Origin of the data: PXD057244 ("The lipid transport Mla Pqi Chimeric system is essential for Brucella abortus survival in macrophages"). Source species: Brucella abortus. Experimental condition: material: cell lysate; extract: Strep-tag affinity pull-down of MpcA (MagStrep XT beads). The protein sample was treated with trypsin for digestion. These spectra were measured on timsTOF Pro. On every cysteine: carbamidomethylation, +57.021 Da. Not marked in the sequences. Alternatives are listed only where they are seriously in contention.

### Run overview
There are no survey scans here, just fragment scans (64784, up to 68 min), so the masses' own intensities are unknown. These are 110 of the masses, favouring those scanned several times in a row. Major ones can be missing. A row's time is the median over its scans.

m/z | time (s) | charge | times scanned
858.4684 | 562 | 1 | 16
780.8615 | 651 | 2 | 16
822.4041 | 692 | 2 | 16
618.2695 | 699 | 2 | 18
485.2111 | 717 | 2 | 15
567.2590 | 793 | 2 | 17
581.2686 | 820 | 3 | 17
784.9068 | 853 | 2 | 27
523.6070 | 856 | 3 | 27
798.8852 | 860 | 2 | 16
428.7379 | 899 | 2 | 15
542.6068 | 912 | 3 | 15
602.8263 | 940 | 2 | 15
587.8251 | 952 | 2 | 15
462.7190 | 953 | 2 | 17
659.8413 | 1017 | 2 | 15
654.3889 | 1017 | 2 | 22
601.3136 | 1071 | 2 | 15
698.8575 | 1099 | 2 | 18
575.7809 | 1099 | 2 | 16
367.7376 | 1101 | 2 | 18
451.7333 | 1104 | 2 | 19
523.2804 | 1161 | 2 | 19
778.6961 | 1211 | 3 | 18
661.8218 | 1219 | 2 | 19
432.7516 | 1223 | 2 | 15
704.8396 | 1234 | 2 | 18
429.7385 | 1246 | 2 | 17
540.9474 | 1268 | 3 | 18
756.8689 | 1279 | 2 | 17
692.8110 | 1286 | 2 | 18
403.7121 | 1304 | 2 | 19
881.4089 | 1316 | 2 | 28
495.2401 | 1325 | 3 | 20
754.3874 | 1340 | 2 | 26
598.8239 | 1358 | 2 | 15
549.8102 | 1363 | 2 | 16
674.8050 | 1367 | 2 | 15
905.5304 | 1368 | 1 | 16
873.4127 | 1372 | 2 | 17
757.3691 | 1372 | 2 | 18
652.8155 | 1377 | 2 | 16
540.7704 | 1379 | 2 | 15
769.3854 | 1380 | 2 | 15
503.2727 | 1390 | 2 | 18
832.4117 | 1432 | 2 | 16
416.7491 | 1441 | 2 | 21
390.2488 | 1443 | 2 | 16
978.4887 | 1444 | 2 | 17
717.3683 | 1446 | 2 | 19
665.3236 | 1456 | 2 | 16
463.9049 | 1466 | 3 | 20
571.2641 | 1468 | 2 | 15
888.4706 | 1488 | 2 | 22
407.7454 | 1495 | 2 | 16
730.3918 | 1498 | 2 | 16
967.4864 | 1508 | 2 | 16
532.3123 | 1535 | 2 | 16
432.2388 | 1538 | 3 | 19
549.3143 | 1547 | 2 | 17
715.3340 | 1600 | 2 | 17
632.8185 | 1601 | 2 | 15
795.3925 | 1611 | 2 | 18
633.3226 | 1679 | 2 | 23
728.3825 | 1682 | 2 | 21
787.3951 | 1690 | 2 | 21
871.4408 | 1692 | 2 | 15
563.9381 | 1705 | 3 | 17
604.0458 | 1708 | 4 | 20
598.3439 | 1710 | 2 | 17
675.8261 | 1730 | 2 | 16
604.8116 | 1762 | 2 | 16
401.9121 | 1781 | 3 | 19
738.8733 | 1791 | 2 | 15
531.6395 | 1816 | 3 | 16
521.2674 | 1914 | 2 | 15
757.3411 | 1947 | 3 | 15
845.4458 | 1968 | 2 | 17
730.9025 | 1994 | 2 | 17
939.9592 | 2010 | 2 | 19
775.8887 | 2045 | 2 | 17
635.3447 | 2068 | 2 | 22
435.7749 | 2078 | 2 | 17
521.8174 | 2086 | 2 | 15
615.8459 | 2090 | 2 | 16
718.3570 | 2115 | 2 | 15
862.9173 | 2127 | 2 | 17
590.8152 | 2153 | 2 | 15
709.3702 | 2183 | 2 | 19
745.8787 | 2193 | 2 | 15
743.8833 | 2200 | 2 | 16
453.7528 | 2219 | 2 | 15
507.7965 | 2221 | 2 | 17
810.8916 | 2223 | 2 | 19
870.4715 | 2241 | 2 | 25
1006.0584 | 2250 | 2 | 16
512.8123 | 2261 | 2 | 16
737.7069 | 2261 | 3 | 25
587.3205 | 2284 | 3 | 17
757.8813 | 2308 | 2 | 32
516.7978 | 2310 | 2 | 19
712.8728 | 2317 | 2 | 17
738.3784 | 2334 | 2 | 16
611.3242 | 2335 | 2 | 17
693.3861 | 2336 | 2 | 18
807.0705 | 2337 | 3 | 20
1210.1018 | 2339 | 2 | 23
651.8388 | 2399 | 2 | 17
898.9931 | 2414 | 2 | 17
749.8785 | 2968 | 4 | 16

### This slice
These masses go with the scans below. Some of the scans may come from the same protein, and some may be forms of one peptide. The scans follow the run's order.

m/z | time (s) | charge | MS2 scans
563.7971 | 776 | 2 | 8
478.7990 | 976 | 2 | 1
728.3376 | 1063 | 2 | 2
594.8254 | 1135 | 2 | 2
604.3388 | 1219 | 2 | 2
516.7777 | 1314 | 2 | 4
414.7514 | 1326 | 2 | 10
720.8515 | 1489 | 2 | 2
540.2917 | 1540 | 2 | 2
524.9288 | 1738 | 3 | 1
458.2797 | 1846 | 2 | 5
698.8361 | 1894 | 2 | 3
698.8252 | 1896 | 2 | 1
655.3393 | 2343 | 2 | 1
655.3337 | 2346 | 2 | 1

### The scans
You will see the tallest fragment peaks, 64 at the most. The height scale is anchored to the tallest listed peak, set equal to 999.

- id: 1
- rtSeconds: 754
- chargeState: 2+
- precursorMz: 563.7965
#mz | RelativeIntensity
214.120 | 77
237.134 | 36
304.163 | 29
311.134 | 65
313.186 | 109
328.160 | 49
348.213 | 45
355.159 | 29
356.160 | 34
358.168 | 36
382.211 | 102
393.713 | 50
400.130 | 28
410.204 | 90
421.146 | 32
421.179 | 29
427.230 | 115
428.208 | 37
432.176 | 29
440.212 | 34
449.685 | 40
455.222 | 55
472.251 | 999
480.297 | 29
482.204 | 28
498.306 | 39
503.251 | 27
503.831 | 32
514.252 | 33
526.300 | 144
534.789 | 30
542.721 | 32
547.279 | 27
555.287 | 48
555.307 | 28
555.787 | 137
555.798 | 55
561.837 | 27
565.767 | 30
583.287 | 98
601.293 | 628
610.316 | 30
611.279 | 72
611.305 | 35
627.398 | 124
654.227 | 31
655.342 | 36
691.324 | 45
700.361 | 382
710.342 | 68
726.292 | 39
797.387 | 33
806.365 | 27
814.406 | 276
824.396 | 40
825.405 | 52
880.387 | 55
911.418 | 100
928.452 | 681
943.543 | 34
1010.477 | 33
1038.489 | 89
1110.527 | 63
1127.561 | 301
Ions assigned:
304.163,y2 +ER
472.251,y4 +PA
601.293,y5 +E
700.361,y6 +V
814.406,y7 +N
928.452,y8 +N
313.186,b3 +VVN
427.230,b4 +N
526.300,b5 +V
655.342,b6 +E
358.168,y3-NH3
455.222,y4-NH3
583.287,y5-H2O
797.387,y7-NH3
911.418,y8-NH3
1010.477,y9-NH3
410.204,b4-NH3
498.306,a5
555.287,parent-NH3++
214.120,int VN
328.160,int VNN
440.212,int NVEP
Suggested sequence: VVNNVEPAER
Posterior probability: 99%
Other contenders: none in contention
From: sn-glycerol-3-phosphate import ATP-binding protein UgpC (ugpC, Q578E9)

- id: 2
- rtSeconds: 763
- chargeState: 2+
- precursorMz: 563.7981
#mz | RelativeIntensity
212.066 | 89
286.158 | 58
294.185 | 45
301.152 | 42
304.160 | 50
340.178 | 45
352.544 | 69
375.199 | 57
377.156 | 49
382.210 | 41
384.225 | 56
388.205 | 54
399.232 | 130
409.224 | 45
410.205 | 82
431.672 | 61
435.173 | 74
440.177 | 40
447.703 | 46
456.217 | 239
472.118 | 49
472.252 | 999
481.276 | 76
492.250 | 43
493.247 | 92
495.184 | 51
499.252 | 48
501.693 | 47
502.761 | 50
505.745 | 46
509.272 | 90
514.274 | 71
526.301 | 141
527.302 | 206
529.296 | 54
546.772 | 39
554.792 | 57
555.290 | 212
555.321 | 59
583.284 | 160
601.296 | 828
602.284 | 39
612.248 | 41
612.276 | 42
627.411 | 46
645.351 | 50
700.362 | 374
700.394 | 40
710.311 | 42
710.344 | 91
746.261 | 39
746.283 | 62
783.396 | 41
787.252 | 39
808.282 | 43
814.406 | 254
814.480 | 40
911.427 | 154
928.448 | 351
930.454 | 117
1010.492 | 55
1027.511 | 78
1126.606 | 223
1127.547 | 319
Same precursor as scan 1 and at about the same time. Shared peaks include that scan's b5, y2, y4, y5, y6, y7 and y8.
Ions assigned:
304.160,y2 +ER
375.199,y3 +A
472.252,y4 +P
601.296,y5 +E
301.152,y5++
700.362,y6 +V
814.406,y7 +N
928.448,y8 +N
1027.511,y9 +V
526.301,b5
583.284,y5-H2O
911.427,y8-NH3
456.217,y8-NH3++
1010.492,y9-NH3
505.745,y9-NH3++
409.224,b4-H2O
410.205,b4-NH3
509.272,b5-NH3
554.792,parent-H2O++
555.290,parent-NH3++
Suggested sequence: VVNNVEPAER
Posterior probability: 99%
Other contenders: none in contention
From: sn-glycerol-3-phosphate import ATP-binding protein UgpC (ugpC, Q578E9)

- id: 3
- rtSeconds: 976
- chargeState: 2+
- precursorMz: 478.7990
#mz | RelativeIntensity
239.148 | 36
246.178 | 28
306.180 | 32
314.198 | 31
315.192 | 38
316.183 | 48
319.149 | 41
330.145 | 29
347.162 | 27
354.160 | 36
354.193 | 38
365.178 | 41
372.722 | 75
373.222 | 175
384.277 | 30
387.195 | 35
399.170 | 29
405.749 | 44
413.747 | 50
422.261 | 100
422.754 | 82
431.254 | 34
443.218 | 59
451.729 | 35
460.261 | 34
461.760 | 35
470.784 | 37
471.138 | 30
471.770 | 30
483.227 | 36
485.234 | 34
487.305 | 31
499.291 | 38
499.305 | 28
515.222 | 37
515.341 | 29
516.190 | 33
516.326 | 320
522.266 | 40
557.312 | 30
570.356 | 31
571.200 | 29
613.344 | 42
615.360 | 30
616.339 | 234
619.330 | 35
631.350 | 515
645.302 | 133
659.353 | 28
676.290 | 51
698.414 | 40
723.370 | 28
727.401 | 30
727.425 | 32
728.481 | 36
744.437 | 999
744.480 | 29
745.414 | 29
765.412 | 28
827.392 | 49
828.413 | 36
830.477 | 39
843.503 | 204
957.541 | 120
Ions assigned:
516.326,y4
631.350,y5 +D
316.183,y5++
744.437,y6 +L
372.722,y6++
843.503,y7 +V
422.261,y7++
405.749,b7++
499.305,y4-NH3
613.344,y5-H2O
727.401,y6-NH3
413.747,y7-NH3++
Suggested sequence: IVLDNVRK
Posterior probability: 99%
Other contenders: none in contention
From: sn-glycerol-3-phosphate import ATP-binding protein UgpC (ugpC, Q578E9)

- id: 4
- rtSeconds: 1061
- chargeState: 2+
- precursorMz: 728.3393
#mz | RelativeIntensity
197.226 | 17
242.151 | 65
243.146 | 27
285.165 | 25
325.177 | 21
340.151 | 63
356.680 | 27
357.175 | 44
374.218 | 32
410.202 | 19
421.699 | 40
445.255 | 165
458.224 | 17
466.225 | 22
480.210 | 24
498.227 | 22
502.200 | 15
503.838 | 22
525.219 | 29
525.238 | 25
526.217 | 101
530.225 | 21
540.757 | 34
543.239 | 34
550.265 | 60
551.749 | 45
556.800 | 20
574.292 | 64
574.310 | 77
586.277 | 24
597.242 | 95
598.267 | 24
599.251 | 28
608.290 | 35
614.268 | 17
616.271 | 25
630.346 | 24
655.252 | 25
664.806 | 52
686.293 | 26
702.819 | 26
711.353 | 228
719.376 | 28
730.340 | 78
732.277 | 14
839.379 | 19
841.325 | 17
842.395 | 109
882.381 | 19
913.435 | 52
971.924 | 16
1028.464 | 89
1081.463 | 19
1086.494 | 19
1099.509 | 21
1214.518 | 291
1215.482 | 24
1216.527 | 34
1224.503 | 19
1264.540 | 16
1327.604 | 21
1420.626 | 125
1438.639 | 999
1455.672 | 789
Ions assigned:
374.218,y3 +AQR
445.255,y4 +A
574.292,y5 +E
711.353,y6 +H
842.395,y7 +M
421.699,y7++
913.435,y8 +A
1028.464,y9 +D
1099.509,y10 +A
1214.518,y11 +D
1327.604,y12 +L
242.151,b2 +QL
357.175,b3 +D
543.239,b5 +AD
614.268,b6 +A
882.381,b8 +MH
285.165,y2-H2O
1081.463,y10-H2O
599.251,y11-NH3++
340.151,b3-NH3
410.202,b4-H2O
525.238,b5-H2O
526.217,b5-NH3
597.242,b6-NH3
1264.540,b12-NH3
1455.672,parent
Suggested sequence: QLDADAMHEAAQR
Posterior probability: 99%
Other contenders: none in contention
From: tRNA pseudouridine synthase A (truA, Q576T1)

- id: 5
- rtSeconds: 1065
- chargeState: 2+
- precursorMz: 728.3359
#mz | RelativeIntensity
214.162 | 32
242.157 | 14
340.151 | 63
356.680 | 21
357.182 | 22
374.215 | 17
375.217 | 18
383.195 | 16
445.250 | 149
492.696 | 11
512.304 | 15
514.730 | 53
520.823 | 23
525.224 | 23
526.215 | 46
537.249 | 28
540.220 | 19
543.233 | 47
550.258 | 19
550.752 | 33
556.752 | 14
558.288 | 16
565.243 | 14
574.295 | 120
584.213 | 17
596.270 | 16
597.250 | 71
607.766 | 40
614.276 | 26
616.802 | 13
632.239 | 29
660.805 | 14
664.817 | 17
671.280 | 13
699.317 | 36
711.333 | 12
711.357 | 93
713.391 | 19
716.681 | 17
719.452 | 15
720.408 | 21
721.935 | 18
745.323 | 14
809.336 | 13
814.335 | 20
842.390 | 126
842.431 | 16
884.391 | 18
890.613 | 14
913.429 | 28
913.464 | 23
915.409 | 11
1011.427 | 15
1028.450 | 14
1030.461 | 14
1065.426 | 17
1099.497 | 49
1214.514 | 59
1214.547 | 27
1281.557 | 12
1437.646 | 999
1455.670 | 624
The same precursor as scan 4 and at about the same time. The peaks in common include that scan's y4, y5, y6, y7, y8, y9, y10 and y11.
Ions assigned:
374.215,y3 +AQR
445.250,y4 +A
574.295,y5 +E
711.357,y6 +H
842.390,y7 +M
913.429,y8 +A
1028.450,y9 +D
514.730,y9++
1099.497,y10 +A
550.258,y10++
1214.514,y11 +D
607.766,y11++
357.182,b3 +QLD
543.233,b5 +AD
614.276,b6 +A
745.323,b7 +M
1011.427,b9 +HE
1281.557,b12 +AAQ
340.151,b3-NH3
525.224,b5-H2O
526.215,b5-NH3
596.270,b6-H2O
597.250,b6-NH3
1065.426,b10-NH3
1455.670,parent
Suggested sequence: QLDADAMHEAAQR
Posterior probability: 99%
Other contenders: none in contention
From: tRNA pseudouridine synthase A (truA, Q576T1)

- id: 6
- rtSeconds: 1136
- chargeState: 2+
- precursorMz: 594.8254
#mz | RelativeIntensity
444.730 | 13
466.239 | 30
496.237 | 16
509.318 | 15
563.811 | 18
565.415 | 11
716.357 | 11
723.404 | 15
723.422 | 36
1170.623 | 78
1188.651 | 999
Ions assigned:
466.239,y3 +YQR
509.318,b5
723.422,b7 +VD
1188.651,parent
Suggested sequence: RAPLAVDYQR
Posterior probability: 60%
Other contenders: none in contention
From: tRNA pseudouridine synthase A (truA, Q576T1), if the peptide is right

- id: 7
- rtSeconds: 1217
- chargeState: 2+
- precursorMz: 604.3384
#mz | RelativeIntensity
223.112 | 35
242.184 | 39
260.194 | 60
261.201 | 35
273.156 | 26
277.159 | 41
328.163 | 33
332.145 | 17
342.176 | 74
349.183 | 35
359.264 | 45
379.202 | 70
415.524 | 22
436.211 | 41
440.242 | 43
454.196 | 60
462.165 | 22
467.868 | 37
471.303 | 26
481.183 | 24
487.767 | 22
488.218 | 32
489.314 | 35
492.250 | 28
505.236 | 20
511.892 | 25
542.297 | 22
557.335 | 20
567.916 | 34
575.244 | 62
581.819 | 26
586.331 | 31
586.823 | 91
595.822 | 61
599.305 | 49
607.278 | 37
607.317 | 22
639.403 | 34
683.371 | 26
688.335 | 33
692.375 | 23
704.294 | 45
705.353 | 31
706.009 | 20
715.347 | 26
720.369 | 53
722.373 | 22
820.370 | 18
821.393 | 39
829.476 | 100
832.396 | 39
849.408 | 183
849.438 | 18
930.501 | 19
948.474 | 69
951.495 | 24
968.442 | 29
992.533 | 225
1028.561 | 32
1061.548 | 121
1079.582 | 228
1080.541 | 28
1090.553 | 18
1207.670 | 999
Ions assigned:
260.194,y2 +IK
359.264,y3 +V
829.476,y8
992.533,y9 +Y
1079.582,y10 +S
379.202,b3 +KSY
436.211,b4 +G
607.278,b6 +GN
720.369,b7 +I
849.408,b8 +E
948.474,b9 +V
1061.548,b10 +I
242.184,y2-H2O
487.767,y9-H2O++
832.396,b8-NH3
595.822,parent-NH3++
1207.670,parent
342.176,int GGNI
Suggested sequence: KSYGGNIEVIK
Posterior probability: 99%
Other contenders: none in contention
From: sn-glycerol-3-phosphate import ATP-binding protein UgpC (ugpC, Q578E9)

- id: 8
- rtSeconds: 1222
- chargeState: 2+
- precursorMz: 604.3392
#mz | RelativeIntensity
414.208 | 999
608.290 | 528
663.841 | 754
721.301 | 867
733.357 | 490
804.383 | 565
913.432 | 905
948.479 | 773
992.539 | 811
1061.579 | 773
Ions assigned:
992.539,y9
948.479,b9
1061.579,b10 +I
Suggested sequence: KSYGGNIEVIK
Posterior probability: 90%
Other contenders: none in contention
From: sn-glycerol-3-phosphate import ATP-binding protein UgpC (ugpC, Q578E9)

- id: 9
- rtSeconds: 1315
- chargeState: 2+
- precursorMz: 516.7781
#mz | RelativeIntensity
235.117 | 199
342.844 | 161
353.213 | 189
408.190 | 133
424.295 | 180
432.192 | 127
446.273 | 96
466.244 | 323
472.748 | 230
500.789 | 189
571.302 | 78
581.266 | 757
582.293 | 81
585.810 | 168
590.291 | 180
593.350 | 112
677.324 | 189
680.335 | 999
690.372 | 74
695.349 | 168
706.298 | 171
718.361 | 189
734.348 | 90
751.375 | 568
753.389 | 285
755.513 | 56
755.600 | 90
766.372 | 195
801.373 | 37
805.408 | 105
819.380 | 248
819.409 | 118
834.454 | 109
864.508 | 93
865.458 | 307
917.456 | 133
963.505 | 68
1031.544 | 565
Ions assigned:
466.244,y3 +YQR
581.266,y4 +D
680.335,y5 +V
751.375,y6 +A
353.213,b4
734.348,y6-NH3
472.748,y8-NH3++
Suggested sequence: APLAVDYQR
Posterior probability: 99%
Other contenders: none in contention
From: tRNA pseudouridine synthase A (truA, Q576T1)

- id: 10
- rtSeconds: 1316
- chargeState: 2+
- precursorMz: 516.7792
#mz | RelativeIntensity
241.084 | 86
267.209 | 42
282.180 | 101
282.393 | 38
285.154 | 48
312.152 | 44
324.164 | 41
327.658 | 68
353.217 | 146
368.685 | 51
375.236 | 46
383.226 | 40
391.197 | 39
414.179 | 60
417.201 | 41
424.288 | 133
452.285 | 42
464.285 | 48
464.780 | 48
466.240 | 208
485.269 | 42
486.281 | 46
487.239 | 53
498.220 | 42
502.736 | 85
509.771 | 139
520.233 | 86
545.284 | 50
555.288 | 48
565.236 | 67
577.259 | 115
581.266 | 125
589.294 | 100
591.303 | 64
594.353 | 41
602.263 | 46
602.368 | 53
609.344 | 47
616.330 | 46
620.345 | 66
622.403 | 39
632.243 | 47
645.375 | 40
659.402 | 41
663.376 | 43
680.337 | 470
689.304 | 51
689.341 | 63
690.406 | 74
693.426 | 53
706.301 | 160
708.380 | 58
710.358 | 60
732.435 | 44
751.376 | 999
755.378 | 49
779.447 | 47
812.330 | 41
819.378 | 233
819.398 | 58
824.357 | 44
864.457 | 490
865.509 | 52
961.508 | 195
The same precursor as scan 9 and at about the same time. Shared peaks include scan 9's b4, y3, y4, y5 and y6.
Ions assigned:
466.240,y3 +YQR
581.266,y4 +D
680.337,y5 +V
751.376,y6 +A
864.457,y7 +L
961.508,y8 +P
282.180,b3 +APL
353.217,b4 +A
452.285,b5 +V
424.288,a5
Suggested sequence: APLAVDYQR
Posterior probability: 99%
Other contenders: none in contention
From: tRNA pseudouridine synthase A (truA, Q576T1)

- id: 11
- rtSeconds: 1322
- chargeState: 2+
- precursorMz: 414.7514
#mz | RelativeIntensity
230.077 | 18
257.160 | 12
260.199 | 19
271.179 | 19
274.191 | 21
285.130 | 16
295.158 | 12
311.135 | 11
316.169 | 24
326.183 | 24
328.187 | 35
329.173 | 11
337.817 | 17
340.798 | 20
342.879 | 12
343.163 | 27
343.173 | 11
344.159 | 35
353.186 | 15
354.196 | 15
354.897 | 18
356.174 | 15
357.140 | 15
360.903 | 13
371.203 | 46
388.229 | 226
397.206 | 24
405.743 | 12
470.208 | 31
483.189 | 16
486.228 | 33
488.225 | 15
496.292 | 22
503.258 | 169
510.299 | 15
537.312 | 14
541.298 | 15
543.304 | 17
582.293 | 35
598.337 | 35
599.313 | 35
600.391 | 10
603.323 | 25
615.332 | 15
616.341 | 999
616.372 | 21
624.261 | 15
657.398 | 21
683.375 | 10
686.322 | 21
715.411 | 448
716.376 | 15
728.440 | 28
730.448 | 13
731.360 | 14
Relative to scan 3, this peptide measures about 128.10 Da lighter. Moved by the same mass: scan 3's y4 to 388.229 (y3 here), y5 to 503.258 (y4 here), y6 to 616.341 (y5 here), y7 to 715.411 (y6 here).
Ions assigned:
274.191,y2 +VR
388.229,y3 +N
503.258,y4 +D
616.341,y5 +L
715.411,y6 +V
257.160,y2-NH3
371.203,y3-NH3
486.228,y4-NH3
598.337,y5-H2O
599.313,y5-NH3
405.743,parent-H2O++
230.077,int DN
328.187,int VLD
343.163,int LDN
Suggested sequence: IVLDNVR
Posterior probability: 99%
Other contenders: none in contention
From: sn-glycerol-3-phosphate import ATP-binding protein UgpC (ugpC, Q578E9)

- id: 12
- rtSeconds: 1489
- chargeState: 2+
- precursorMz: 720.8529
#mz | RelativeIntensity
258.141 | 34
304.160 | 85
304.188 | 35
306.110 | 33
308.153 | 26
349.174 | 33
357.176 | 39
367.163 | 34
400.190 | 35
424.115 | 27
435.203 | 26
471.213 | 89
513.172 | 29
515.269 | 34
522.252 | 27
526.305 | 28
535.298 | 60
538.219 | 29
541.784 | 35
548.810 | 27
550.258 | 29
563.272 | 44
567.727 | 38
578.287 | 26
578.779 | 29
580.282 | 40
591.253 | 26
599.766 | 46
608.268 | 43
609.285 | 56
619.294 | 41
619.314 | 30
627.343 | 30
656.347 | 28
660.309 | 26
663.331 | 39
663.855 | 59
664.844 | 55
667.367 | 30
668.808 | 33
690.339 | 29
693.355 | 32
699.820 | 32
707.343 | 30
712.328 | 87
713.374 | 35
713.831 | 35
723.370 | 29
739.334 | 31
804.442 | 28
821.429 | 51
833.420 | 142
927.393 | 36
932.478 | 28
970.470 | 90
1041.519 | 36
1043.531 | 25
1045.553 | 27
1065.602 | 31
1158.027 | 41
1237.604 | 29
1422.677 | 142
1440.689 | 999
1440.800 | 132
Ions assigned:
304.160,y2 +ER
833.420,y7
970.470,y8 +H
1041.519,y9 +A
578.287,y10++ +N
663.331,y12++ +AV
400.190,b4
471.213,b5 +A
608.268,b6 +H
1237.604,y11-NH3
619.294,y11-NH3++
591.253,b6-NH3
258.141,a3
580.282,a6
712.328,parent-NH3++
1440.689,parent
Suggested sequence: DAVNAHLVMADER
Posterior probability: 98%
Other contenders: none in contention
From: tRNA pseudouridine synthase A (truA, Q576T1)

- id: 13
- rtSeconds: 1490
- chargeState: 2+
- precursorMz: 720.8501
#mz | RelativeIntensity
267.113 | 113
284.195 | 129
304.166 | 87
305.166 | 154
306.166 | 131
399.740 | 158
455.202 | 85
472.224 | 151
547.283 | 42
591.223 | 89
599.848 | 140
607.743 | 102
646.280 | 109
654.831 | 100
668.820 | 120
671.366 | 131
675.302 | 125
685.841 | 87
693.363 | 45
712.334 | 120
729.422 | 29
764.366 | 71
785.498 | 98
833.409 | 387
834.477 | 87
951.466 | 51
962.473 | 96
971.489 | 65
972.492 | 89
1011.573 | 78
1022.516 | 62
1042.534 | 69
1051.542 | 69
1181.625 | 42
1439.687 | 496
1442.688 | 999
Ions assigned:
304.166,y2 +ER
833.409,y7
951.466,b9
1022.516,b10 +A
472.224,y4-H2O
654.831,y12-NH3++
712.334,parent-NH3++
Suggested sequence: DAVNAHLVMADER
Posterior probability: 90%
Other contenders: none in contention
From: tRNA pseudouridine synthase A (truA, Q576T1)

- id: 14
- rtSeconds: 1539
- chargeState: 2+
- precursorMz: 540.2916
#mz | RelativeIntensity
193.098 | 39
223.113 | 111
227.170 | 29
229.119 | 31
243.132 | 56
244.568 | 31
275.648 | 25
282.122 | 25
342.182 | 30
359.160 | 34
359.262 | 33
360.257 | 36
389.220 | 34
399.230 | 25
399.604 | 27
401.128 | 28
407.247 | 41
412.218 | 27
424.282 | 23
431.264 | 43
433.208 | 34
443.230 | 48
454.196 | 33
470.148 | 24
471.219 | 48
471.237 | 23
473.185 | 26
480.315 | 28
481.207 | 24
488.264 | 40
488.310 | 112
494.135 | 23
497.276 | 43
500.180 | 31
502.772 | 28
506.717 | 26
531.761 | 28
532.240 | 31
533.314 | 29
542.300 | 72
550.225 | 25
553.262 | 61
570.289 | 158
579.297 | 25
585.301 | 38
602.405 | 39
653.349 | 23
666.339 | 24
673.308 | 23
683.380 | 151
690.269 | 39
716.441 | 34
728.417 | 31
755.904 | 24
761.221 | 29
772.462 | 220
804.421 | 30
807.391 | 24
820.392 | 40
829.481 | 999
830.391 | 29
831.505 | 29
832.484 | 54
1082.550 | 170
Against scan 7, this peptide measures about 128.09 Da lighter. Shared peaks include that scan's y3 and y8. Shifted by that mass: that scan's b9 to 820.392 (b8 here).
Ions assigned:
359.262,y3 +VIK
488.310,y4 +E
772.462,y7 +GNI
829.481,y8 +G
820.392,b8
488.264,y9-NH3++
223.113,a2
342.182,int GGNI
Suggested sequence: SYGGNIEVIK
Posterior probability: 99%
Other contenders: none in contention
From: sn-glycerol-3-phosphate import ATP-binding protein UgpC (ugpC, Q578E9)

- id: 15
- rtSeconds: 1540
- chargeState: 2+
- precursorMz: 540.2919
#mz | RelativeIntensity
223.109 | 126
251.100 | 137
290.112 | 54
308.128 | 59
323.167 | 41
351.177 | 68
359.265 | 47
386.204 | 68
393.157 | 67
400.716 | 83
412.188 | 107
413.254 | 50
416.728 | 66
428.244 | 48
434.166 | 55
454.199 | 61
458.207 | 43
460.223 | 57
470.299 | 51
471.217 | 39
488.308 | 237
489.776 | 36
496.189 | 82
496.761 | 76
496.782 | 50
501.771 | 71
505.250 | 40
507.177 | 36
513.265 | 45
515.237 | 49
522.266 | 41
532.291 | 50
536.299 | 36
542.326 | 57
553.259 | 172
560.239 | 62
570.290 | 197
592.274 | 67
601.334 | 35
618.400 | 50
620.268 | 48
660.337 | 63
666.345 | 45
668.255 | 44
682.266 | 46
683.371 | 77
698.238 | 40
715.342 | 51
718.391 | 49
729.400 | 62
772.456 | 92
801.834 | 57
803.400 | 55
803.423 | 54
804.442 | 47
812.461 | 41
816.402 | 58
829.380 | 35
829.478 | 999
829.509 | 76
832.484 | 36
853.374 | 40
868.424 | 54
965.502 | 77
Same precursor as scan 14 and at about the same time. Recurring here: scan 14's y3, y4, y7 and y8.
Ions assigned:
359.265,y3 +VIK
488.308,y4 +E
772.456,y7 +GNI
829.478,y8 +G
251.100,b2 +SY
308.128,b3 +G
592.274,b6 +GNI
470.299,y4-H2O
290.112,b3-H2O
223.109,a2
Suggested sequence: SYGGNIEVIK
Posterior probability: 99%
Other contenders: none in contention
From: sn-glycerol-3-phosphate import ATP-binding protein UgpC (ugpC, Q578E9)

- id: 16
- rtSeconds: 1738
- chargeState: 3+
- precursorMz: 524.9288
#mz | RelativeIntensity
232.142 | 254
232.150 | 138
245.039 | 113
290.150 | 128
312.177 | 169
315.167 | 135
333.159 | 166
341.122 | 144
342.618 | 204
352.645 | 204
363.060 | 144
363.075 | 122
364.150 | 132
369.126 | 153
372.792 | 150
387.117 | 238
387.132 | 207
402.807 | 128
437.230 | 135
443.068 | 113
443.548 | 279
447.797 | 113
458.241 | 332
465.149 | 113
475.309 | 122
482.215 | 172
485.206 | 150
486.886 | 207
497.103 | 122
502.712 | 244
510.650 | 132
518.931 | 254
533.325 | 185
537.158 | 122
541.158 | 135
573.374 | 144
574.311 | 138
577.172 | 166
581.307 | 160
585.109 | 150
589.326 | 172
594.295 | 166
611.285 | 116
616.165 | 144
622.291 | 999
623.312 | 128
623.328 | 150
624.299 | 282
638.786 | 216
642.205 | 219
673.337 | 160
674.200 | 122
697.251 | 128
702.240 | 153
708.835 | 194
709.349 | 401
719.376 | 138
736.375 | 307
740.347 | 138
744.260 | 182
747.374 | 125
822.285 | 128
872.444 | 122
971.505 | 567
Ions assigned:
232.142,y2 +GR
622.291,y6
872.444,y8 +HI
971.505,y9 +V
594.295,y11++ +TD
673.337,y13++ +SA
708.835,y14++ +A
315.167,b4
518.931,parent-H2O+++
Suggested sequence: VGASATDVHIFGADGR
Posterior probability: 99%
Other contenders: none in contention
From: sn-glycerol-3-phosphate import ATP-binding protein UgpC (ugpC, Q578E9)

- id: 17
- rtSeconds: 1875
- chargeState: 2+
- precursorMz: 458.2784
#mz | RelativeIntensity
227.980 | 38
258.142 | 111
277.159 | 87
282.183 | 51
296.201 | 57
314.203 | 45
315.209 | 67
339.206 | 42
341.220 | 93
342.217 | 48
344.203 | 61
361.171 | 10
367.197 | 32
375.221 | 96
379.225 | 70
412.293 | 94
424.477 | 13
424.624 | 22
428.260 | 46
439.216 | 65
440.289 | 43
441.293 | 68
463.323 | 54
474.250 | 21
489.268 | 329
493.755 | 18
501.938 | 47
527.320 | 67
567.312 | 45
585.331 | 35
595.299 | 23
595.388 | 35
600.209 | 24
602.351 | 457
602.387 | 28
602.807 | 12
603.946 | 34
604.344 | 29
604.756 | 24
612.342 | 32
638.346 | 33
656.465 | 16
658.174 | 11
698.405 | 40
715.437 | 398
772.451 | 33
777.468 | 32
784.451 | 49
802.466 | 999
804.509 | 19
Ions assigned:
375.221,y3 +VEK
489.268,y4 +N
602.351,y5 +L
715.437,y6 +I
802.466,y7 +S
314.203,b3 +ISI
258.142,y2-H2O
585.331,y5-NH3
698.405,y6-NH3
784.451,y7-H2O
296.201,b3-H2O
341.220,int ILN
440.289,int ILNV
Suggested sequence: ISILNVEK
Posterior probability: 99%
Other contenders: none in contention
From: tRNA pseudouridine synthase A (truA, Q576T1)

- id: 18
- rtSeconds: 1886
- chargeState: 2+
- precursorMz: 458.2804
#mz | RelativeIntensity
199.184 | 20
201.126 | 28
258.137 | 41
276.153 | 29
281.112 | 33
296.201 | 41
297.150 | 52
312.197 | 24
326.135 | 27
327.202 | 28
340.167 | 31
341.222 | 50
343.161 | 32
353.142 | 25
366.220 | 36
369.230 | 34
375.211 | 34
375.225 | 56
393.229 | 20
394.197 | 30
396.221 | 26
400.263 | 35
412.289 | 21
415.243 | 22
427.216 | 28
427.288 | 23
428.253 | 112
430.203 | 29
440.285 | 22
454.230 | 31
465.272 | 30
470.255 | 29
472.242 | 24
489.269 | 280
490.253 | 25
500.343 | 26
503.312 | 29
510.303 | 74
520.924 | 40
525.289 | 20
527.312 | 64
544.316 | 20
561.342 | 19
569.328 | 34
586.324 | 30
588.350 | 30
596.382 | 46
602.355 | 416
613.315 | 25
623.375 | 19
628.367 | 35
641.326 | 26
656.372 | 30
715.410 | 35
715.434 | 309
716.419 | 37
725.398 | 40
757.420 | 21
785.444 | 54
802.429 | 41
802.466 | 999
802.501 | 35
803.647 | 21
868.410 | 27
Same precursor as scan 17 and at about the same time. Shared peaks include scan 17's y3, y4, y5, y6 and y7.
Ions assigned:
276.153,y2 +EK
375.225,y3 +V
489.269,y4 +N
602.355,y5 +L
715.434,y6 +I
802.466,y7 +S
201.126,b2 +IS
427.288,b4 +IL
472.242,y4-NH3
785.444,y7-NH3
393.229,y7-NH3++
296.201,b3-H2O
623.375,b6-NH3
327.202,int LNV
341.222,int ILN
343.161,int NVE
428.253,int SILN
440.285,int ILNV
Suggested sequence: ISILNVEK
Posterior probability: 99%
Other contenders: none in contention
From: tRNA pseudouridine synthase A (truA, Q576T1)

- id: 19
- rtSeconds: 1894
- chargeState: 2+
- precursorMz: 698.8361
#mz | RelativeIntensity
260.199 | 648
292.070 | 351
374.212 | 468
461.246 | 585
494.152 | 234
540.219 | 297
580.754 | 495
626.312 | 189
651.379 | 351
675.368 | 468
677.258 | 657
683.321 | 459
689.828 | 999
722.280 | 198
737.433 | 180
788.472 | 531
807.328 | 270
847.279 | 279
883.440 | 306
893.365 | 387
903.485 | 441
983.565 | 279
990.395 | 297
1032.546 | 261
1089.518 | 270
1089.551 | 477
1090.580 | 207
Ions assigned:
374.212,y4
461.246,y5 +S
675.368,y7 +TL
788.472,y8 +L
903.485,y9 +D
1032.546,y10 +E
1089.551,y11 +G
722.280,b6
689.828,parent-H2O++
Suggested sequence: FCGEDLTLSAAGR
Posterior probability: 90%
Other contenders: none in contention
From: tRNA pseudouridine synthase A (truA, Q576T1)

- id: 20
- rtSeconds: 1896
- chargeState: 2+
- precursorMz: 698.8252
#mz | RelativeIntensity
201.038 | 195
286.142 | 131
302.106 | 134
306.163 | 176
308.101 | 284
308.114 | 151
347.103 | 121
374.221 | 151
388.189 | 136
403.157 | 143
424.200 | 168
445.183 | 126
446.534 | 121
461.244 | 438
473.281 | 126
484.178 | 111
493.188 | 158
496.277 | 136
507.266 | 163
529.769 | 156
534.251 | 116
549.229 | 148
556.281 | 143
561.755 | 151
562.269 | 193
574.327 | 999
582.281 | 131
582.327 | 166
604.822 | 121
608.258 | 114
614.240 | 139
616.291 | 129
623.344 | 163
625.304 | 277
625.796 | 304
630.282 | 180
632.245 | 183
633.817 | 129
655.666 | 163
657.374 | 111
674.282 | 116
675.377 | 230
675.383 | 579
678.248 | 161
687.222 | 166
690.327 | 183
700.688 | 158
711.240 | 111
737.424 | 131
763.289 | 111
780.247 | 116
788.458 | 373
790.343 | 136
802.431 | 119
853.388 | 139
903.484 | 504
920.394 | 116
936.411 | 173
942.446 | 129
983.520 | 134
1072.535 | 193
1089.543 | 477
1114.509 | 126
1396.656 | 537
Same precursor as scan 19 and at about the same time. Shared peaks include that scan's y4, y5, y7, y8, y9 and y11.
Ions assigned:
374.221,y4
461.244,y5 +S
574.327,y6 +L
675.377,y7 +T
788.458,y8 +L
903.484,y9 +D
1089.543,y11 +GE
625.304,y12++ +C
308.101,b2 +FC
936.411,b8
657.374,y7-H2O
1072.535,y11-NH3
616.291,y12-H2O++
690.327,parent-NH3++
347.103,int CGE
Suggested sequence: FCGEDLTLSAAGR
Posterior probability: 90%
Other contenders: none in contention
From: tRNA pseudouridine synthase A (truA, Q576T1)

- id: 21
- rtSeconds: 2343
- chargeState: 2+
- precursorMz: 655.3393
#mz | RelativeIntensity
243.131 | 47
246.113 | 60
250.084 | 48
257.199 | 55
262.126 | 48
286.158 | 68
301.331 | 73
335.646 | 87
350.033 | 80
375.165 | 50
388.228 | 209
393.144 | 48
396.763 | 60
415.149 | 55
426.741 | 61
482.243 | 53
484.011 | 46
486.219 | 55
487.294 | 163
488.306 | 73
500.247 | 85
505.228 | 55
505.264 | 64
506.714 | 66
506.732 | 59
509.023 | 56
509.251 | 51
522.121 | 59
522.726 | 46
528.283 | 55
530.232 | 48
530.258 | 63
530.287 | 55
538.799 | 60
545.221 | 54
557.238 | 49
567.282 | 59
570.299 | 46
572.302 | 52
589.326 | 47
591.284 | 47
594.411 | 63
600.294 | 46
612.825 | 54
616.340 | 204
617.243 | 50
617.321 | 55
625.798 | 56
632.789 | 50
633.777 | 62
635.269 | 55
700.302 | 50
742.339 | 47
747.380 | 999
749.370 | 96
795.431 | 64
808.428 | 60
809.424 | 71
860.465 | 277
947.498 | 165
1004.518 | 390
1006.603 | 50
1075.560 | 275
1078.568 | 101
Ions assigned:
388.228,y4
487.294,y5 +V
616.340,y6 +E
747.380,y7 +M
860.465,y8 +L
947.498,y9 +S
1004.518,y10 +G
1075.560,y11 +A
Suggested sequence: SFAGSLMEVGVGR
Posterior probability: 90%
Other contenders: none in contention
From: tRNA pseudouridine synthase A (truA, Q576T1)

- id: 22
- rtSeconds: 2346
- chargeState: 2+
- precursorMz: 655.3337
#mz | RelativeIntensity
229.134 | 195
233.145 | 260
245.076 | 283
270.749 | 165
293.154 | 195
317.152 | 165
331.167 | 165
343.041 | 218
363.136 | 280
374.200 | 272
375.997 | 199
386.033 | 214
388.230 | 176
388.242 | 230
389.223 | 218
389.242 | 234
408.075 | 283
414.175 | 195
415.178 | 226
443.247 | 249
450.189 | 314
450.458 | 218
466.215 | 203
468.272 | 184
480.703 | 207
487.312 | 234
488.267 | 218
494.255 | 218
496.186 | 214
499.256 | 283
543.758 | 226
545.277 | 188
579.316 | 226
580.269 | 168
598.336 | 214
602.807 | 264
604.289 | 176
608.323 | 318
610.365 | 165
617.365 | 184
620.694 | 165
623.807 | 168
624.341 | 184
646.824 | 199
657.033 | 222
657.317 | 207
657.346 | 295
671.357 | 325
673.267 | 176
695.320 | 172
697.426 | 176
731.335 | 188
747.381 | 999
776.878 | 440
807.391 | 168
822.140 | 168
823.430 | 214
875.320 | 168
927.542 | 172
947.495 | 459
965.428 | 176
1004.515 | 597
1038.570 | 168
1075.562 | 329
Same precursor as scan 21 and at about the same time. The peaks in common include that scan's y4, y7, y9, y10 and y11.
Ions assigned:
388.230,y4
747.381,y7 +MEV
374.200,y7++
947.495,y9 +SL
1004.515,y10 +G
1075.562,y11 +A
450.189,b5
598.336,y6-H2O
494.255,y10-NH3++
602.807,y12-H2O++
545.277,b6-H2O
646.824,parent-NH3++
Suggested sequence: SFAGSLMEVGVGR
Posterior probability: 99%
Other contenders: none in contention
From: tRNA pseudouridine synthase A (truA, Q576T1)

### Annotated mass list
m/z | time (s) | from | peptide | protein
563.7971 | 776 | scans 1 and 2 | VVNNVEPAER | ugpC
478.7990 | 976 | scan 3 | IVLDNVRK | ugpC
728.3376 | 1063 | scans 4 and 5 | QLDADAMHEAAQR | truA
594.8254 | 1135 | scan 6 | RAPLAVDYQR (uncertain) | truA, if the peptide is right
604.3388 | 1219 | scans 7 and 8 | KSYGGNIEVIK | ugpC
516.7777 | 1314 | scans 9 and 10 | APLAVDYQR | truA
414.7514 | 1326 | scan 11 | IVLDNVR | ugpC
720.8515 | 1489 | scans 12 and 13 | DAVNAHLVMADER | truA
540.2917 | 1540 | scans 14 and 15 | SYGGNIEVIK | ugpC
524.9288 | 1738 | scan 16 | VGASATDVHIFGADGR | ugpC
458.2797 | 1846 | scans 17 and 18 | ISILNVEK | truA
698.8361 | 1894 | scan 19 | FCGEDLTLSAAGR | truA
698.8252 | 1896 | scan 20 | FCGEDLTLSAAGR | truA
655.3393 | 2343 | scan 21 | SFAGSLMEVGVGR | truA
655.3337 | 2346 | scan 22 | SFAGSLMEVGVGR | truA

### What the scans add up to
- Scans 1, 2, 3, 7, 8, 11, 14, 15 and 16: 6 peptides of sn-glycerol-3-phosphate import ATP-binding protein UgpC (ugpC, Q578E9). These scans cover residues 4-21, 67-76 and 332-347 of its 351 residues.
- Scans 4, 5, 9, 10, 12, 13, 17, 18, 19, 20, 21 and 22: 6 peptides of tRNA pseudouridine synthase A (truA, Q576T1). These scans cover residues 38-50, 77-97, 122-130, 137-149 and 201-213 of its 251 residues. Scan 6 may belong here too.